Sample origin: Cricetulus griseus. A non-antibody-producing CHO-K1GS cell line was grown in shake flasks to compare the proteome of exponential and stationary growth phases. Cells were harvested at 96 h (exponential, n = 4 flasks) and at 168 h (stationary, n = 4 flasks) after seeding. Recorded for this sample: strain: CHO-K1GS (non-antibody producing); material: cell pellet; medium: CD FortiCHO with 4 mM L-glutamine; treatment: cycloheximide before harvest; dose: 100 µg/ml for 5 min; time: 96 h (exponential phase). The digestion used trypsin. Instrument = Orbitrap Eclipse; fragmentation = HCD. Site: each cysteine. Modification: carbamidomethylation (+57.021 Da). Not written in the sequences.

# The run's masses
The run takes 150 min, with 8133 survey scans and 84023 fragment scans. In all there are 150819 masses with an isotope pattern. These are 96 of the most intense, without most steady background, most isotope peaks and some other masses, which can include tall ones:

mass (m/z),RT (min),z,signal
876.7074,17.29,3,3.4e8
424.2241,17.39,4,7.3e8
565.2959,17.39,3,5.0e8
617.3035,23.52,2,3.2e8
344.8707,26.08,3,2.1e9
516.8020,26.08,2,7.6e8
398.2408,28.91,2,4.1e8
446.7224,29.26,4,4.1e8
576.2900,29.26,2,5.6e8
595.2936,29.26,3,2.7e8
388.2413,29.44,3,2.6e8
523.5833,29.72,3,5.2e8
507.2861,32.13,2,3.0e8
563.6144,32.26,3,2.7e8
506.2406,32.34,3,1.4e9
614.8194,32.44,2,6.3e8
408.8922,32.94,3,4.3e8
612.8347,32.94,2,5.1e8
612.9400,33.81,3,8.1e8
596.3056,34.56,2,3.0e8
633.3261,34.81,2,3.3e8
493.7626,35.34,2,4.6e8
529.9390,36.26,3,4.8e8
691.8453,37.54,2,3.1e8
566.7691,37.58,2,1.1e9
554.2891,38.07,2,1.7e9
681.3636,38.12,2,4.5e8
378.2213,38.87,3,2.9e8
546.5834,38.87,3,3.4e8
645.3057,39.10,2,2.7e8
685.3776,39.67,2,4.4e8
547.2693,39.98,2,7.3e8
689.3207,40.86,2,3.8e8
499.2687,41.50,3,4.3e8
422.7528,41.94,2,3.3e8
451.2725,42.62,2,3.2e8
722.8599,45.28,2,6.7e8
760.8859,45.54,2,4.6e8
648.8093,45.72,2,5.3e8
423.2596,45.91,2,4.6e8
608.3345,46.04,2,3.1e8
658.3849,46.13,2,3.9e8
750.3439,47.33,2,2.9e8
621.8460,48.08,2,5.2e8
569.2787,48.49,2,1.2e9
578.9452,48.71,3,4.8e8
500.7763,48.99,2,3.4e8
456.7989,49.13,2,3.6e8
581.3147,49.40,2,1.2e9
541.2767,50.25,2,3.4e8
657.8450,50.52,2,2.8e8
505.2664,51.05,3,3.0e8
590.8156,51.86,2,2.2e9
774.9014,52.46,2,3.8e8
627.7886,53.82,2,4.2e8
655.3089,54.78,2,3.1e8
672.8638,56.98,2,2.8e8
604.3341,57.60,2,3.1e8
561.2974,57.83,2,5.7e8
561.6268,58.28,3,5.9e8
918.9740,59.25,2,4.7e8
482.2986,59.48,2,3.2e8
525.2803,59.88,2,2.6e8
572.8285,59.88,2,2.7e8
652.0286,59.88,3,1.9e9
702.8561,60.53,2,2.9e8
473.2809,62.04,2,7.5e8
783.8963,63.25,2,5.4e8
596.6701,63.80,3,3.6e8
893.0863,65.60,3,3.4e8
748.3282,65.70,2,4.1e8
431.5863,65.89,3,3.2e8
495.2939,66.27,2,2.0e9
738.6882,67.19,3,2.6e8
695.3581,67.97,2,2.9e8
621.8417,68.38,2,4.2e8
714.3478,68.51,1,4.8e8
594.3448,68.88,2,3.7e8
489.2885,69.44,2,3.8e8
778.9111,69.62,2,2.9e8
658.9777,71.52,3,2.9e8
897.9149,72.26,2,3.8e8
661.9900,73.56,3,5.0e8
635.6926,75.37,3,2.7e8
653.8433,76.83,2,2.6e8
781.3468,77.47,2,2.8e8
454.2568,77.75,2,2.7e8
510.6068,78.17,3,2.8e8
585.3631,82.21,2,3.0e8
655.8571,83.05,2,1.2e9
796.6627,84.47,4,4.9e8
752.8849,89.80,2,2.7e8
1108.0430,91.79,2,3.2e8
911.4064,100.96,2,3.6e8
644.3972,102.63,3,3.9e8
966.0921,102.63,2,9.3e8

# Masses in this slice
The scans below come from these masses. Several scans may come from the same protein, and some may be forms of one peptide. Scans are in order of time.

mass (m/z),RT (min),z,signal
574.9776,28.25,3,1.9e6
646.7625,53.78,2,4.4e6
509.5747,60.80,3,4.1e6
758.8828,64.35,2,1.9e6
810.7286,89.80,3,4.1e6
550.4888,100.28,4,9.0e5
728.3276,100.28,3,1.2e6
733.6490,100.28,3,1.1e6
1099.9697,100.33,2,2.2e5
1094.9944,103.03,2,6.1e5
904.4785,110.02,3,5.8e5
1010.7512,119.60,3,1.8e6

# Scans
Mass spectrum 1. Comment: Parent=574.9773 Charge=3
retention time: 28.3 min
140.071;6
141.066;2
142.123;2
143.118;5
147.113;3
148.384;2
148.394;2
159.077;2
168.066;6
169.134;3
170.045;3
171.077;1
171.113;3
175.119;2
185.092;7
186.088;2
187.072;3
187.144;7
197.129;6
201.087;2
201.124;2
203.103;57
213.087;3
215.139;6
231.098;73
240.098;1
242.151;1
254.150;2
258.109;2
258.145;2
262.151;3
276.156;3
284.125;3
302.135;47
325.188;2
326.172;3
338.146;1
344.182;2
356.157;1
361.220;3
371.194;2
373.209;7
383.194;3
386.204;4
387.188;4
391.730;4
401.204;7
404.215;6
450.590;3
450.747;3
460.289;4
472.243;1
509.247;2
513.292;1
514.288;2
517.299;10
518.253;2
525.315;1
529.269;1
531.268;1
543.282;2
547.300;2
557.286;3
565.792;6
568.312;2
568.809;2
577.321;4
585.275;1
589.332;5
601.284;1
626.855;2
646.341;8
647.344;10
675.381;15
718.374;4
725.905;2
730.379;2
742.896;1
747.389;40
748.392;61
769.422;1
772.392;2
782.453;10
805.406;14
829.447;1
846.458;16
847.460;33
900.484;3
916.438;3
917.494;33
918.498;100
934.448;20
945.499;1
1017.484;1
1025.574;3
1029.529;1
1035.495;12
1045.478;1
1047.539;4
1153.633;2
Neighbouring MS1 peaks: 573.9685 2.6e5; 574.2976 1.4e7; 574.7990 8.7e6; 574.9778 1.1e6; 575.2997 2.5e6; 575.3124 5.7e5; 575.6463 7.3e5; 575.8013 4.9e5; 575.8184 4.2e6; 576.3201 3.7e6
Peptide call: GGASTPVQGSVPEGKPVR, 0.90
Source protein: ArfGAP with FG repeats 2 (A0A8C2MK64)
Labelled peaks: y1 at 175.119 | b3 at 186.088 | b5-H2O at 356.157 | y7²⁺ at 391.730 | y10²⁺ at 513.292 | y11-H2O²⁺ at 568.312 | y11-NH3²⁺ at 568.809 | y11²⁺ at 577.321 | y12²⁺ at 626.855 | y13²⁺ at 675.381 | y14²⁺ at 725.905 | y15²⁺ at 769.422 | y7 at 782.453 | y10 at 1025.574 | y11 at 1153.633
Likely co-fragmented peptide: TEAVTEIQEK (2+, m/z 574.30): y1 at 147.113 | b2 at 231.098 | y2 at 276.156 | b3 at 302.135 | b4 at 401.204 | y3 at 404.215 | y4 at 517.299 | y5 at 646.341 | y6 at 747.389 | y7 at 846.458 | y8 at 917.494

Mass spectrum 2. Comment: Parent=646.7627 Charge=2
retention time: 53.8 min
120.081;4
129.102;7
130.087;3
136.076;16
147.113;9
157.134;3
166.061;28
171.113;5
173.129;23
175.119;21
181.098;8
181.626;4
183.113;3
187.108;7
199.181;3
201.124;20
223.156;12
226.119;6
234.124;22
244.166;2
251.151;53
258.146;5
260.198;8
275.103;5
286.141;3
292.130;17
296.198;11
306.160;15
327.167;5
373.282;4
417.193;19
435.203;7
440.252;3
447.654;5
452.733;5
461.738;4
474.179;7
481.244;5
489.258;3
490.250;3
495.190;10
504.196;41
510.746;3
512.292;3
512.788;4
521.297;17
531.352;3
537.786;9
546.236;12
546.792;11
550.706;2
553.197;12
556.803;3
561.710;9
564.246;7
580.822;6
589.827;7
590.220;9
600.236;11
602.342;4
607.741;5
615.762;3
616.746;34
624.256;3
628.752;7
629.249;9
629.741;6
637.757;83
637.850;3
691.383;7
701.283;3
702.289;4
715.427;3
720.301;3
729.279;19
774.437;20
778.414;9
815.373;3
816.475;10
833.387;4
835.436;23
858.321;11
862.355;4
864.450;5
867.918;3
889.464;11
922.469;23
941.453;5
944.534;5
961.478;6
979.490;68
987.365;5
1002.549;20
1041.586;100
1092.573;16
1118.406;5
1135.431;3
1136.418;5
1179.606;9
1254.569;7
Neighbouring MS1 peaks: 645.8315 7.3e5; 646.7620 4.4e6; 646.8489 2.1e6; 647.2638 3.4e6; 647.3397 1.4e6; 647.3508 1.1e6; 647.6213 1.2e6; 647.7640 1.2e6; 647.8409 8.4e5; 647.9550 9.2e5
Peptide call: unassigned
A peptide near this m/z would explain some peaks: LSLGSGSCSAIIK (2+, m/z 646.85): y1 at 147.113 | b2 at 201.124 | y2 at 260.198 | y3 at 373.282 | y5 at 531.352 | y6 at 691.383 | y7 at 778.414 | y8 at 835.436 | y9 at 922.469 | y10 at 979.490 | y11 at 1092.573 | y12 at 1179.606

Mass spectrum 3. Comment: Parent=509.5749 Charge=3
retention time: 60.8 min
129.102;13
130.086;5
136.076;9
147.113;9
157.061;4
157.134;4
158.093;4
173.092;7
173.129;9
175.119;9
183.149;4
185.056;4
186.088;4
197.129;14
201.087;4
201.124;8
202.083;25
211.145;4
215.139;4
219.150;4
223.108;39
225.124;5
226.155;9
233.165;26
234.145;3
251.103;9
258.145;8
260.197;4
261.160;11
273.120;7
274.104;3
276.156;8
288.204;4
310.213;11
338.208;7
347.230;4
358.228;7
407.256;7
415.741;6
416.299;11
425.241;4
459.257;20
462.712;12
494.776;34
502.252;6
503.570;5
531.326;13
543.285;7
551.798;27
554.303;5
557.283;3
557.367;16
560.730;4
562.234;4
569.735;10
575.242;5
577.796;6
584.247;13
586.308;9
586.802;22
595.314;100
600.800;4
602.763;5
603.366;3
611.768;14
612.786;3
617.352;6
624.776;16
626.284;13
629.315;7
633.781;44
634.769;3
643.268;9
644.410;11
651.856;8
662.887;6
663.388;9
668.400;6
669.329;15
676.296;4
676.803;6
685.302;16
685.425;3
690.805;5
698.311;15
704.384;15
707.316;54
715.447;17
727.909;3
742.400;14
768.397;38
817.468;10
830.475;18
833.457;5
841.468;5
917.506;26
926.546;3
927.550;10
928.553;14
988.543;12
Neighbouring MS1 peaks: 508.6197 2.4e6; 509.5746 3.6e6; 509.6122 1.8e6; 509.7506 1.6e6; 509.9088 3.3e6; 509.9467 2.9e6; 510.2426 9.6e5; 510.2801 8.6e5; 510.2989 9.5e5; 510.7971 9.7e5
Peptide call: IFVGGLSPDTPEEK, carrying a calcium ion in place of two protons (+37.947 Da) at an undetermined site, 0.40 or something unlisted, 0.60
Source protein: Heterogeneous nuclear ribonucleoprotein D0 (Hnrnpd, A0A8C2M4Z4), if the peptide is right
Labelled peaks: y1-H2O at 129.102 | y1-NH3 at 130.086 | y1 at 147.113 | a2 at 233.165 | y2-H2O at 258.145 | b2 at 261.160 | y2 at 276.156 | y4 at 502.252 | parent-H2O³⁺ at 503.570 | y11-H2O²⁺ at 575.242 | y11²⁺ at 584.247 | y12-H2O²⁺ at 624.776 | y12²⁺ at 633.781 | y13-H2O²⁺ at 698.311 | y13²⁺ at 707.316

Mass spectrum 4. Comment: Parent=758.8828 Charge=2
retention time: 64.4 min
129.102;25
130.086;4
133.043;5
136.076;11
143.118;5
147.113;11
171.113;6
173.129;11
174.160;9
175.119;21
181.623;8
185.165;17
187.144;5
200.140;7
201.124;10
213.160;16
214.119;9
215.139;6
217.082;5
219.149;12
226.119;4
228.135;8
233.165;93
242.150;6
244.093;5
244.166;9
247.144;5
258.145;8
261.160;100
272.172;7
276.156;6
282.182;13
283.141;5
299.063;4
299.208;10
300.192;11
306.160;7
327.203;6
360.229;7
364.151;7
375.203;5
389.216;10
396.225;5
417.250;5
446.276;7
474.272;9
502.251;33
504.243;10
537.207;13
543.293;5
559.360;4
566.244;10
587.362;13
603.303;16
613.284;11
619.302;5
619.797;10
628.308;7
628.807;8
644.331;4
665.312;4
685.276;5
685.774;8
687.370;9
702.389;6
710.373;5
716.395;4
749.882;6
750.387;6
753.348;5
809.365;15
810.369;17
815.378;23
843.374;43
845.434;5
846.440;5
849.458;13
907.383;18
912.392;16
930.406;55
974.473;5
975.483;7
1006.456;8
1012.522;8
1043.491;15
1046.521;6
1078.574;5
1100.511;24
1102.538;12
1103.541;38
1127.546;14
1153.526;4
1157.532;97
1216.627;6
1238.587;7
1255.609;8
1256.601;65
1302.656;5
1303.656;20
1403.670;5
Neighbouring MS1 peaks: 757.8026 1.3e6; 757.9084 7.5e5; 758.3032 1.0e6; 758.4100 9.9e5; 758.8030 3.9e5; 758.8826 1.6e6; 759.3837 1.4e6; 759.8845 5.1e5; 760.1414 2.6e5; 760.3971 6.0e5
Peptide call: IFVGGLS[+27.9949]PDTPEEK, 0.75 or IFVGGLSPDT[+27.9949]PEEK, 0.05 or something unlisted, 0.20
Localization is not certain.
Source protein: Heterogeneous nuclear ribonucleoprotein D0 (Hnrnpd, A0A8C2M4Z4)
Labelled peaks, assuming the first: y1-H2O at 129.102 | y1-NH3 at 130.086 | int. GL-CO at 143.118 | y1 at 147.113 | int. GL at 171.113 | int. VGG at 214.119 | int. DT at 217.082 | int. FV-CO at 219.149 | int. GGL at 228.135 | a2 at 233.165 | int. FV at 247.144 | y2-H2O at 258.145 | b2 at 261.160 | y2 at 276.156 | int. VGGL at 327.203 | b3 at 360.229 | b4 at 417.250 | a5 at 446.276 | b5 at 474.272 | y4 at 502.251 | a6 at 559.360 | b6 at 587.362 | y5 at 603.303 | y12-H2O²⁺ at 619.797 | y12²⁺ at 628.807 | b7 at 702.389 | parent-H2O²⁺ at 749.882 | parent-H2O²⁺ M+1 at 750.387 | y7 at 815.378 | y8-H2O at 912.392 | y8 at 930.406 | y9 at 1043.491 | y10 at 1100.511 | y11 at 1157.532 | y12-H2O at 1238.587 | y12 at 1256.601 | y13 at 1403.670

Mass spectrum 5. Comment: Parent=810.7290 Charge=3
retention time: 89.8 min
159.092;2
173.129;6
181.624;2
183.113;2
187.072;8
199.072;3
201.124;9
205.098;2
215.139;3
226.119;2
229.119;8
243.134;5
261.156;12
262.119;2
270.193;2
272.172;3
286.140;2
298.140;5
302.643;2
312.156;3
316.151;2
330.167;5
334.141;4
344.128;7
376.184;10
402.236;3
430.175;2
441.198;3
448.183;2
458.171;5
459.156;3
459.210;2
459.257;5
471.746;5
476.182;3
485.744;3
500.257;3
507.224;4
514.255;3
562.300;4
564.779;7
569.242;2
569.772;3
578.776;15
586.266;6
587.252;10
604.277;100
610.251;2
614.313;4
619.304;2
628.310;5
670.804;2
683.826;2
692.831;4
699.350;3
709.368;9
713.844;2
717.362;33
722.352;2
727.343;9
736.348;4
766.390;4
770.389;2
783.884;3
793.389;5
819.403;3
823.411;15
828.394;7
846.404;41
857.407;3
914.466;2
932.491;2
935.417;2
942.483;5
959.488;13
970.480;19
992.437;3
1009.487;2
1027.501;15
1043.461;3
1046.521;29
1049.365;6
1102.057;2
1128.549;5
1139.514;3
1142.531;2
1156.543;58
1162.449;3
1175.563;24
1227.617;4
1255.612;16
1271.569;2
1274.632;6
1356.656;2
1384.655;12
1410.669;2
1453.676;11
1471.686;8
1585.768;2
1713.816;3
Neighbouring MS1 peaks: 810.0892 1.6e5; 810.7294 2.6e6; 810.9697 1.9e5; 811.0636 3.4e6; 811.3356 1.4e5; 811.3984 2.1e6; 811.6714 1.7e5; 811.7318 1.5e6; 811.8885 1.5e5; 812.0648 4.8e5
Peptide call: IREYFGGFGEVESIELPMDNK, 0.99
Source protein: Heterogeneous nuclear ribonucleoprotein D0 (Hnrnpd, A0A8C2M4Z4)
Labelled peaks: int. SI-CO at 173.129 | int. SI-H2O at 183.113 | int. GE at 187.072 | int. SI at 201.124 | int. FG at 205.098 | int. IE-CO at 215.139 | int. EV at 229.119 | int. IE at 243.134 | y2 at 261.156 | int. FGG at 262.119 | b2 at 270.193 | int. GEV at 286.140 | int. VES-H2O at 298.140 | y5²⁺ at 302.643 | int. ESI-H2O at 312.156 | int. VES at 316.151 | int. ESI at 330.167 | int. FGE at 334.141 | int. PMD at 344.128 | y3 at 376.184 | int. PMDN at 458.171 | int. ESIE at 459.210 | b8²⁺ at 485.744 | y4 at 507.224 | b9²⁺ at 514.255 | b4 at 562.300 | b10-H2O²⁺ at 569.772 | b10²⁺ at 578.776 | y5-H2O at 586.266 | y5-NH3 at 587.252 | y5 at 604.277 | b11-H2O²⁺ at 619.304 | b11²⁺ at 628.310 | b12-H2O²⁺ at 683.826 | b12²⁺ at 692.831 | y6-H2O at 699.350 | b5 at 709.368 | y6 at 717.362 | b13-H2O²⁺ at 727.343 | b13²⁺ at 736.348 | b6 at 766.390 | b14-H2O²⁺ at 783.884 | b7 at 823.411 | y7-H2O at 828.394 | y7 at 846.404 | b15²⁺ at 857.407 | a8 at 942.483 | y8 at 959.488 | b8 at 970.480 | b9-H2O at 1009.487 | b9 at 1027.501 | y9 at 1046.521 | a10 at 1128.549 | b10-NH3 at 1139.514 | b20²⁺ at 1142.531 | b10 at 1156.543 | y10 at 1175.563 | a11 at 1227.617 | b11 at 1255.612 | y11 at 1274.632 | a12 at 1356.656 | b12 at 1384.655 | b13-H2O at 1453.676 | b13 at 1471.686 | b15 at 1713.816

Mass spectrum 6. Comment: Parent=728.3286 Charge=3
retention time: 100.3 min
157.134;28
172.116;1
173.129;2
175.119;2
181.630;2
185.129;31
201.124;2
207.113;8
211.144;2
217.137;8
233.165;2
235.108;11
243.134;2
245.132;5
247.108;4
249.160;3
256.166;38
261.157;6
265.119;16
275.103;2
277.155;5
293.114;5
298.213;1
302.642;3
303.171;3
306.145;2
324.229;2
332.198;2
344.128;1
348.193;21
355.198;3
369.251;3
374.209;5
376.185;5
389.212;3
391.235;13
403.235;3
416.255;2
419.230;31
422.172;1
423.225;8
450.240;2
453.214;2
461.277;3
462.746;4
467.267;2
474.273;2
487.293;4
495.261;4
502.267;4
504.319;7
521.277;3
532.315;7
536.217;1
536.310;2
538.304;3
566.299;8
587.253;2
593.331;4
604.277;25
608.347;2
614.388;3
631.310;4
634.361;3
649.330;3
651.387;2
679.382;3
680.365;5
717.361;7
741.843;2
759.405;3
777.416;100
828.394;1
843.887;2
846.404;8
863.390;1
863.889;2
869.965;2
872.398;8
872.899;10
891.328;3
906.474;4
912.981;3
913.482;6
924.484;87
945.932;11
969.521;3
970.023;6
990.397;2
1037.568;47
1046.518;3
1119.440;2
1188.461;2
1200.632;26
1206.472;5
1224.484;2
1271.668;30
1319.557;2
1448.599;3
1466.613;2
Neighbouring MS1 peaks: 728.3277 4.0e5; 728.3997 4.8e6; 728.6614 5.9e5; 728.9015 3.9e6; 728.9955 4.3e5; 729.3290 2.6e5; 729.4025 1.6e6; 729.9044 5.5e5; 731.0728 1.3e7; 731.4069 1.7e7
Relative to scan 5, the neutral mass is about 247.20 Da lighter. Recurring here: that scan's y2, y3, y5, y5²⁺, y6, y7 and y9. Shifted by that mass: that scan's b13 to 1224.484 (b11 here), b15 to 1466.613 (b13 here).
Peptide call: EYFGGFGEVESIELPMDNK with a sodium ion in place of a proton (+21.982 Da); the site is not settled, 0.90
Source protein: Heterogeneous nuclear ribonucleoprotein D0 (Hnrnpd, A0A8C2M4Z4)
Labelled peaks: y2 at 261.157 | a2 at 265.119 | b2-H2O at 275.103 | b2 at 293.114 | y5²⁺ at 302.642 | y3 at 376.185 | b3-H2O at 422.172 | b5-H2O at 536.217 | y5-NH3 at 587.253 | y5 at 604.277 | y6 at 717.361 | y13²⁺ at 741.843 | y7-H2O at 828.394 | y15²⁺ at 843.887 | y7 at 846.404 | y16-H2O²⁺ at 863.390 | y16-NH3²⁺ at 863.889 | y16²⁺ at 872.398 | y16²⁺ M+1 at 872.899 | b8-H2O at 891.328 | y17²⁺ at 945.932 | b9-H2O at 990.397 | y9 at 1046.518 | b10-H2O at 1119.440 | b11-H2O at 1206.472 | b11 at 1224.484 | b12-H2O at 1319.557 | b13-H2O at 1448.599 | b13 at 1466.613

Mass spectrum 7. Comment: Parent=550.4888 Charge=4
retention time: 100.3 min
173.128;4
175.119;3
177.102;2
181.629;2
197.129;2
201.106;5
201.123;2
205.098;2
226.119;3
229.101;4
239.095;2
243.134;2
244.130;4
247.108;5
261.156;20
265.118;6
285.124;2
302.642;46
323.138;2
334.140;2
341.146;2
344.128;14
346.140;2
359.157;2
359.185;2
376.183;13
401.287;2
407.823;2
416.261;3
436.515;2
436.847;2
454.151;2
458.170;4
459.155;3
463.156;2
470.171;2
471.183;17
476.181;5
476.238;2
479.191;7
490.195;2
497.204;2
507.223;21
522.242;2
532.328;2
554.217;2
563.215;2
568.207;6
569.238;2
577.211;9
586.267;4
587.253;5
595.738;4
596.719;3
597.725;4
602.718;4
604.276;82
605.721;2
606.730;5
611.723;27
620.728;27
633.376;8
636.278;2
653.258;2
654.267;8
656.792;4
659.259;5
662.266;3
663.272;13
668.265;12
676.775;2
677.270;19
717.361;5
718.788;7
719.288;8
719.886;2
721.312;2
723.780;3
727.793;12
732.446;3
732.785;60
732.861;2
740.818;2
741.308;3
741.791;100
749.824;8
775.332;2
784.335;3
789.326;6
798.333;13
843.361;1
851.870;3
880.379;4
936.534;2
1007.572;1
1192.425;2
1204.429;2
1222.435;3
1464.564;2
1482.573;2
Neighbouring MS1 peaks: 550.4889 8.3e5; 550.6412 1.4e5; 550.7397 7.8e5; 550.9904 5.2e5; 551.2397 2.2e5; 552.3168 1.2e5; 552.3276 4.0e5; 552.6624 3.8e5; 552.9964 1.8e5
Relative to scan 6, the neutral mass is about 15.96 Da heavier. Recurring here: that scan's y2, y3, y5, y5²⁺ and y6. Shifted by that mass, divided by the ion's charge: scan 6's b13 to 1482.573, y13²⁺ to 749.824, y15²⁺ to 851.870, y16²⁺ to 880.379.
Peptide call: EYFGGFGEVESIELPMDNK and a calcium ion in place of two protons (+37.947 Da), position not fixed by the fragments, 0.90
Source protein: Heterogeneous nuclear ribonucleoprotein D0 (Hnrnpd, A0A8C2M4Z4)
Labelled peaks: y2-NH3 at 244.130 | y2 at 261.156 | a2 at 265.118 | y5²⁺ at 302.642 | int. FGE at 334.140 | int. PMD at 344.128 | y3-NH3 at 359.157 | y6²⁺ at 359.185 | y3 at 376.183 | int. PMDN at 458.170 | b4-H2O at 479.191 | y4-NH3 at 490.195 | b4 at 497.204 | y4 at 507.223 | y5-H2O at 586.267 | y5-NH3 at 587.253 | y5 at 604.276 | y11²⁺ at 656.792 | y6 at 717.361 | y12²⁺ at 721.312 | y13-H2O²⁺ at 740.818 | y13-NH3²⁺ at 741.308 | y13²⁺ at 749.824 | y15-NH3²⁺ at 843.361 | y15²⁺ at 851.870 | y16²⁺ at 880.379 | b11-H2O at 1222.435 | b13-H2O at 1464.564 | b13 at 1482.573

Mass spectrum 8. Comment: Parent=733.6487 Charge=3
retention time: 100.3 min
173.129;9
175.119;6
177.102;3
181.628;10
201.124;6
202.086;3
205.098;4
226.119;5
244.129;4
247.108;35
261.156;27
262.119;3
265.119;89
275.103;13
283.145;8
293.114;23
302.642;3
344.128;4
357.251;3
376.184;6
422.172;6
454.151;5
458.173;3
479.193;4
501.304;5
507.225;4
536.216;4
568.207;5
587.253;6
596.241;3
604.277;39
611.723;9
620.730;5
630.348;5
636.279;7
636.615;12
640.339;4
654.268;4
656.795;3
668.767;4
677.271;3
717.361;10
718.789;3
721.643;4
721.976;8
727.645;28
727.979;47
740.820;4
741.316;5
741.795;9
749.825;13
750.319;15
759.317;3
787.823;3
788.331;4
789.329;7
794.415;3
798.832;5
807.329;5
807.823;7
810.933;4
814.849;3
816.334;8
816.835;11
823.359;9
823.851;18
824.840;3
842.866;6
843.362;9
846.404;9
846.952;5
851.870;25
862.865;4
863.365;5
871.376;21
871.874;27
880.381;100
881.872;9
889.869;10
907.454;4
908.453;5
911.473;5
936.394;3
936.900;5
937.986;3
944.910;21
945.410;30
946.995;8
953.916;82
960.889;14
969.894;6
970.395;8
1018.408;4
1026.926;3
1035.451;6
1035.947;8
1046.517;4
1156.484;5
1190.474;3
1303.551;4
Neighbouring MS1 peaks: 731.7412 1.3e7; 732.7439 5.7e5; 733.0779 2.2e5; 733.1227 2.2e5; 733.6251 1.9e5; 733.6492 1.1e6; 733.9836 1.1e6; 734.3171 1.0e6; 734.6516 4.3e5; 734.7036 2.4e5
The same neutral mass as scan 7, in a different charge state and at about the same time. A modification may sit on another residue here, which would move the fragments between the two sites. Recurring here: scan 7's y3, y4, y5, y5²⁺, y6, y13²⁺, y15²⁺ and y16²⁺.
Peptide call: EYFGGFGEVESIELPMDNK + a calcium ion in place of two protons (+37.947 Da) (site open), 0.90
Source protein: Heterogeneous nuclear ribonucleoprotein D0 (Hnrnpd, A0A8C2M4Z4)
Labelled peaks: int. SI-CO at 173.129 | int. FG-CO at 177.102 | int. SI at 201.124 | int. FG at 205.098 | y2-NH3 at 244.129 | y2 at 261.156 | int. FGG at 262.119 | a2 at 265.119 | b2-H2O at 275.103 | b2 at 293.114 | y5²⁺ at 302.642 | int. PMD at 344.128 | y3 at 376.184 | b3-H2O at 422.172 | int. PMDN at 458.173 | b4-H2O at 479.193 | y4 at 507.225 | b5-H2O at 536.216 | y5-NH3 at 587.253 | y5 at 604.277 | y17³⁺ at 636.279 | y17³⁺ M+1 at 636.615 | y6 at 717.361 | parent-H2O³⁺ at 727.645 | parent-NH3³⁺ at 727.979 | y13-H2O²⁺ at 740.820 | y13-NH3²⁺ at 741.316 | y13²⁺ at 749.825 | y14-NH3²⁺ at 814.849 | y14²⁺ at 823.359 | y15-H2O²⁺ at 842.866 | y15-NH3²⁺ at 843.362 | y7 at 846.404 | y15²⁺ at 851.870 | y16-H2O²⁺ at 871.376 | y16-NH3²⁺ at 871.874 | y16²⁺ at 880.381 | y17-H2O²⁺ at 944.910 | y17-NH3²⁺ at 945.410 | y17²⁺ at 953.916 | y18-NH3²⁺ at 1026.926 | y18²⁺ at 1035.451 | y18²⁺ M+1 at 1035.947 | y9 at 1046.517

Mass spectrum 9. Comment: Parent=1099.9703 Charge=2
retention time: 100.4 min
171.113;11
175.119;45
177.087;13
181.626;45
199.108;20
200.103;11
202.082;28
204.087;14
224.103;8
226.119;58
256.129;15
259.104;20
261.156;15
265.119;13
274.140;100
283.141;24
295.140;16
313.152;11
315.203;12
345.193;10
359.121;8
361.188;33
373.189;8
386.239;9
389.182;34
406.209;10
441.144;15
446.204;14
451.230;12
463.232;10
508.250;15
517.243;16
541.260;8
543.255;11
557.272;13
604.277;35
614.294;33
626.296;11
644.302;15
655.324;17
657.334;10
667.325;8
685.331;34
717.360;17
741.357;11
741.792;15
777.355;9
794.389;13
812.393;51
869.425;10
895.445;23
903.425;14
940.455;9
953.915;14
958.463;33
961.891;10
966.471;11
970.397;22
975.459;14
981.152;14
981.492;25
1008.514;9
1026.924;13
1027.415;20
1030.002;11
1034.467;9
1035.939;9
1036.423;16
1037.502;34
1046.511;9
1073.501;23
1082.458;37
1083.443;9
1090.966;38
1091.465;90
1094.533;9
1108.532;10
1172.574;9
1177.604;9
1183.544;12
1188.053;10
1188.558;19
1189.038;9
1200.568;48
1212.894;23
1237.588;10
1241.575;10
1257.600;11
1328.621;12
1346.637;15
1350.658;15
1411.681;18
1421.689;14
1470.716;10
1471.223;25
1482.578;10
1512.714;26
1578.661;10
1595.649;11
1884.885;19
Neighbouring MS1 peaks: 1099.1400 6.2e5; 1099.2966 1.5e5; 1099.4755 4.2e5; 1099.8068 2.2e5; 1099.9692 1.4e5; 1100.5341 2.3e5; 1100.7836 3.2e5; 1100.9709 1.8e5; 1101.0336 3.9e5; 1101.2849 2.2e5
Peptide call: EYFGGFGEVESIELPMDNK with a calcium ion in place of two protons (+37.947 Da) (unlocalised), 0.25 or something unlisted, 0.75
Source protein: Heterogeneous nuclear ribonucleoprotein D0 (Hnrnpd, A0A8C2M4Z4), if the peptide is right
Labelled peaks: y2 at 261.156 | a2 at 265.119 | y5 at 604.277 | y6 at 717.360 | y17²⁺ at 953.915 | y18-NH3²⁺ at 1026.924 | y9 at 1046.511 | parent-H2O²⁺ at 1090.966 | parent-NH3²⁺ at 1091.465 | y11-NH3 at 1257.600 | b13 at 1482.578 | b14 at 1595.649

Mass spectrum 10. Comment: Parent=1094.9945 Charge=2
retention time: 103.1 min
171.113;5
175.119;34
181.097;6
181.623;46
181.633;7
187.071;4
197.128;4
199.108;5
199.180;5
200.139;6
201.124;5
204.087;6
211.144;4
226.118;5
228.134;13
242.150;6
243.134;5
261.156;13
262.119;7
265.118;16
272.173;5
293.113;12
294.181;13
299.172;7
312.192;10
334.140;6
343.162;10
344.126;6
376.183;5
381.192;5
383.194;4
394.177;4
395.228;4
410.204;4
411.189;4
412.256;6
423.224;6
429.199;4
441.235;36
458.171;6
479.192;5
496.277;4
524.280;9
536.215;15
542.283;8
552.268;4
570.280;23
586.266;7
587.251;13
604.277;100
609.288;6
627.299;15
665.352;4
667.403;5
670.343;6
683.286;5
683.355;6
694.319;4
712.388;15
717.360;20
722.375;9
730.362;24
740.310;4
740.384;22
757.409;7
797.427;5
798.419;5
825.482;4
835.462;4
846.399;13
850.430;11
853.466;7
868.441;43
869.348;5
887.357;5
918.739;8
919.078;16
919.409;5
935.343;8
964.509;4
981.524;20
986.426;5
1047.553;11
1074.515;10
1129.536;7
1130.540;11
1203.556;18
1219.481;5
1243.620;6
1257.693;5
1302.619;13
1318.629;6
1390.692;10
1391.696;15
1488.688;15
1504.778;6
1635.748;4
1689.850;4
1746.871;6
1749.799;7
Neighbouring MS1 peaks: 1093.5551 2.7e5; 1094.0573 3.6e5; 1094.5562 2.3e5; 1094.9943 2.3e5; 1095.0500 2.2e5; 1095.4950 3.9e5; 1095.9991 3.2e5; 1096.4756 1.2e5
Against scan 6, this peptide measures about 6.01 Da heavier. Recurring here: that scan's b2, y2, y3, y5, y6 and y7.
Peptide call: EYFGGFGEVES[+27.9949]IELPMDNK, 0.90
Source protein: Heterogeneous nuclear ribonucleoprotein D0 (Hnrnpd, A0A8C2M4Z4)
Labelled peaks: y2 at 261.156 | int. FGG at 262.119 | a2 at 265.118 | b2 at 293.113 | int. FGE at 334.140 | int. PMD at 344.126 | y3 at 376.183 | int. PMDN at 458.171 | b4-H2O at 479.192 | b5-H2O at 536.215 | y5-H2O at 586.266 | y5-NH3 at 587.251 | y5 at 604.277 | b6-H2O at 683.286 | y6 at 717.360 | b7-H2O at 740.310 | y7 at 846.399 | b8-H2O at 869.348 | b8 at 887.357 | b9 at 986.426 | y9 at 1074.515 | y10 at 1203.556 | y11 at 1302.619 | y13 at 1488.688 | y14 at 1635.748 | y16 at 1749.799

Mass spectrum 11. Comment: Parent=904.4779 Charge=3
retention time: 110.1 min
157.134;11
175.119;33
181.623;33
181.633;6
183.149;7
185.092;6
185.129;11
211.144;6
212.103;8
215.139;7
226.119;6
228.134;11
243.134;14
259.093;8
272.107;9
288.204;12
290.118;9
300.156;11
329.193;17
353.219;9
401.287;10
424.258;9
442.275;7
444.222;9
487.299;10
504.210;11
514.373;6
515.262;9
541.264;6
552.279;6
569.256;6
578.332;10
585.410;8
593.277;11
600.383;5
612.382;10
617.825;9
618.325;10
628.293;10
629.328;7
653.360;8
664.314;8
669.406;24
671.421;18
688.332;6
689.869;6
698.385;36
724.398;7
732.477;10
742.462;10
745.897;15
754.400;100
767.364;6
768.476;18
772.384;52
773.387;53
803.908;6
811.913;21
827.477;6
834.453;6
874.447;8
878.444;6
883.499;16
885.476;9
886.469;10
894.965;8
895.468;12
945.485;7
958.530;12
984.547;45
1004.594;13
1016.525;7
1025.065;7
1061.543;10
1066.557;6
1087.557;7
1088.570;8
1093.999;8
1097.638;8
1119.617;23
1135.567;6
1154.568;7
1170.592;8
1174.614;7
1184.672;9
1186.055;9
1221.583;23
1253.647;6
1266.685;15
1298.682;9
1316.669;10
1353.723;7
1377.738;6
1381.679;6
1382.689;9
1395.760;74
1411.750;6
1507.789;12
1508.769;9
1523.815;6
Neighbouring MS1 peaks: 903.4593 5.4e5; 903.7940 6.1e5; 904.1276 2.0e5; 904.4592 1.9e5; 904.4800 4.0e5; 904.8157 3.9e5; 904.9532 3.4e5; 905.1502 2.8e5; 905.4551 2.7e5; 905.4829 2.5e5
Peptide call: MSAFGVAPLAAATQPNSLTDVGGLLGPR, 0.99
Source protein: ArfGAP with FG repeats 2 (A0A8C2MK64)
Labelled peaks: y1 at 175.119 | int. GVA at 228.134 | b3-H2O at 272.107 | b3 at 290.118 | y3 at 329.193 | int. APLA at 353.219 | int. PLAAA at 424.258 | y4 at 442.275 | b6 at 593.277 | y6 at 612.382 | int. PNSLTD at 628.293 | b7 at 664.314 | y7 at 669.406 | y14-NH3²⁺ at 689.869 | y14²⁺ at 698.385 | y8 at 768.476 | b9 at 874.447 | y9 at 883.499 | b10 at 945.485 | y10 at 984.547 | b11 at 1016.525 | b12 at 1087.557 | y11 at 1097.638 | b13-H2O at 1170.592 | y12 at 1184.672 | b14 at 1316.669 | y14-H2O at 1377.738 | y14 at 1395.760 | y15 at 1523.815
Likely co-fragmented peptide: LADPGSFDSNAFALLLR (2+, m/z 903.98): b2 at 185.129 | y2 at 288.204 | b3 at 300.156 | y3 at 401.287 | y4 at 514.373 | b6 at 541.264 | y5 at 585.410 | b7 at 688.332 | y6 at 732.477 | y9 at 1004.594 | y10 at 1119.617 | y11 at 1266.685 | y12 at 1353.723 | y14 at 1507.789

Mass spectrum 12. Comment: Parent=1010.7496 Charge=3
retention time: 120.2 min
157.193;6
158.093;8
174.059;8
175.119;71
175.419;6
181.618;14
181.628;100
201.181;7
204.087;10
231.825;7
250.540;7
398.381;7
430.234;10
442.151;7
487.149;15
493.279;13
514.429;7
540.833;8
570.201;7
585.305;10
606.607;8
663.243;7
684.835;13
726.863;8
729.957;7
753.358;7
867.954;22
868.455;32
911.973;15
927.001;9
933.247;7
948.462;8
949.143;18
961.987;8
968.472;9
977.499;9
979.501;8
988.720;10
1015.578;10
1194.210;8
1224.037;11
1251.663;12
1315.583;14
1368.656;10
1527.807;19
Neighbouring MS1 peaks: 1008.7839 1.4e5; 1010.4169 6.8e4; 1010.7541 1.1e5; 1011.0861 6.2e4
Peptide call: unidentified

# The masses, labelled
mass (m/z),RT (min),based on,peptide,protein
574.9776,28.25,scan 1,GGASTPVQGSVPEGKPVR,ArfGAP with FG repeats 2 (A0A8C2MK64)
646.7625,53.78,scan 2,no label,-
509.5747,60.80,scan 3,IFVGGLSPDTPEEK with a calcium ion in place of two protons (+37.947 Da) (unlocalised) (only a guess),"Hnrnpd, if the peptide is right"
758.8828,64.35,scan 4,IFVGGLS[+27.9949]PDTPEEK (site uncertain),Hnrnpd
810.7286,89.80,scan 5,IREYFGGFGEVESIELPMDNK,Hnrnpd
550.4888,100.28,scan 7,"EYFGGFGEVESIELPMDNK, carrying a calcium ion in place of two protons (+37.947 Da) at an undetermined site",Hnrnpd
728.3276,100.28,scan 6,"EYFGGFGEVESIELPMDNK and a sodium ion in place of a proton (+21.982 Da), position not fixed by the fragments",Hnrnpd
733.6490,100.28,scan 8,EYFGGFGEVESIELPMDNK + a calcium ion in place of two protons (+37.947 Da) (site open),Hnrnpd
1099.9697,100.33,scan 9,"EYFGGFGEVESIELPMDNK and a calcium ion in place of two protons (+37.947 Da), position not fixed by the fragments (only a guess)","Hnrnpd, if the peptide is right"
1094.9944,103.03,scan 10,EYFGGFGEVES[+27.9949]IELPMDNK,Hnrnpd
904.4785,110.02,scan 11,MSAFGVAPLAAATQPNSLTDVGGLLGPR,ArfGAP with FG repeats 2 (A0A8C2MK64)
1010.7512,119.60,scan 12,no label,-

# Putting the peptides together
- Scans 1 and 11: 2 peptides of ArfGAP with FG repeats 2 (A0A8C2MK64). These scans cover residues 159-176 and 301-328 of its 492 residues.
- Scans 4, 5, 6, 7, 8 and 10: 3 peptides of Heterogeneous nuclear ribonucleoprotein D0 (Hnrnpd, A0A8C2M4Z4). These scans cover residues 182-216 of its 353 residues. Scans 3 and 9 may belong here too.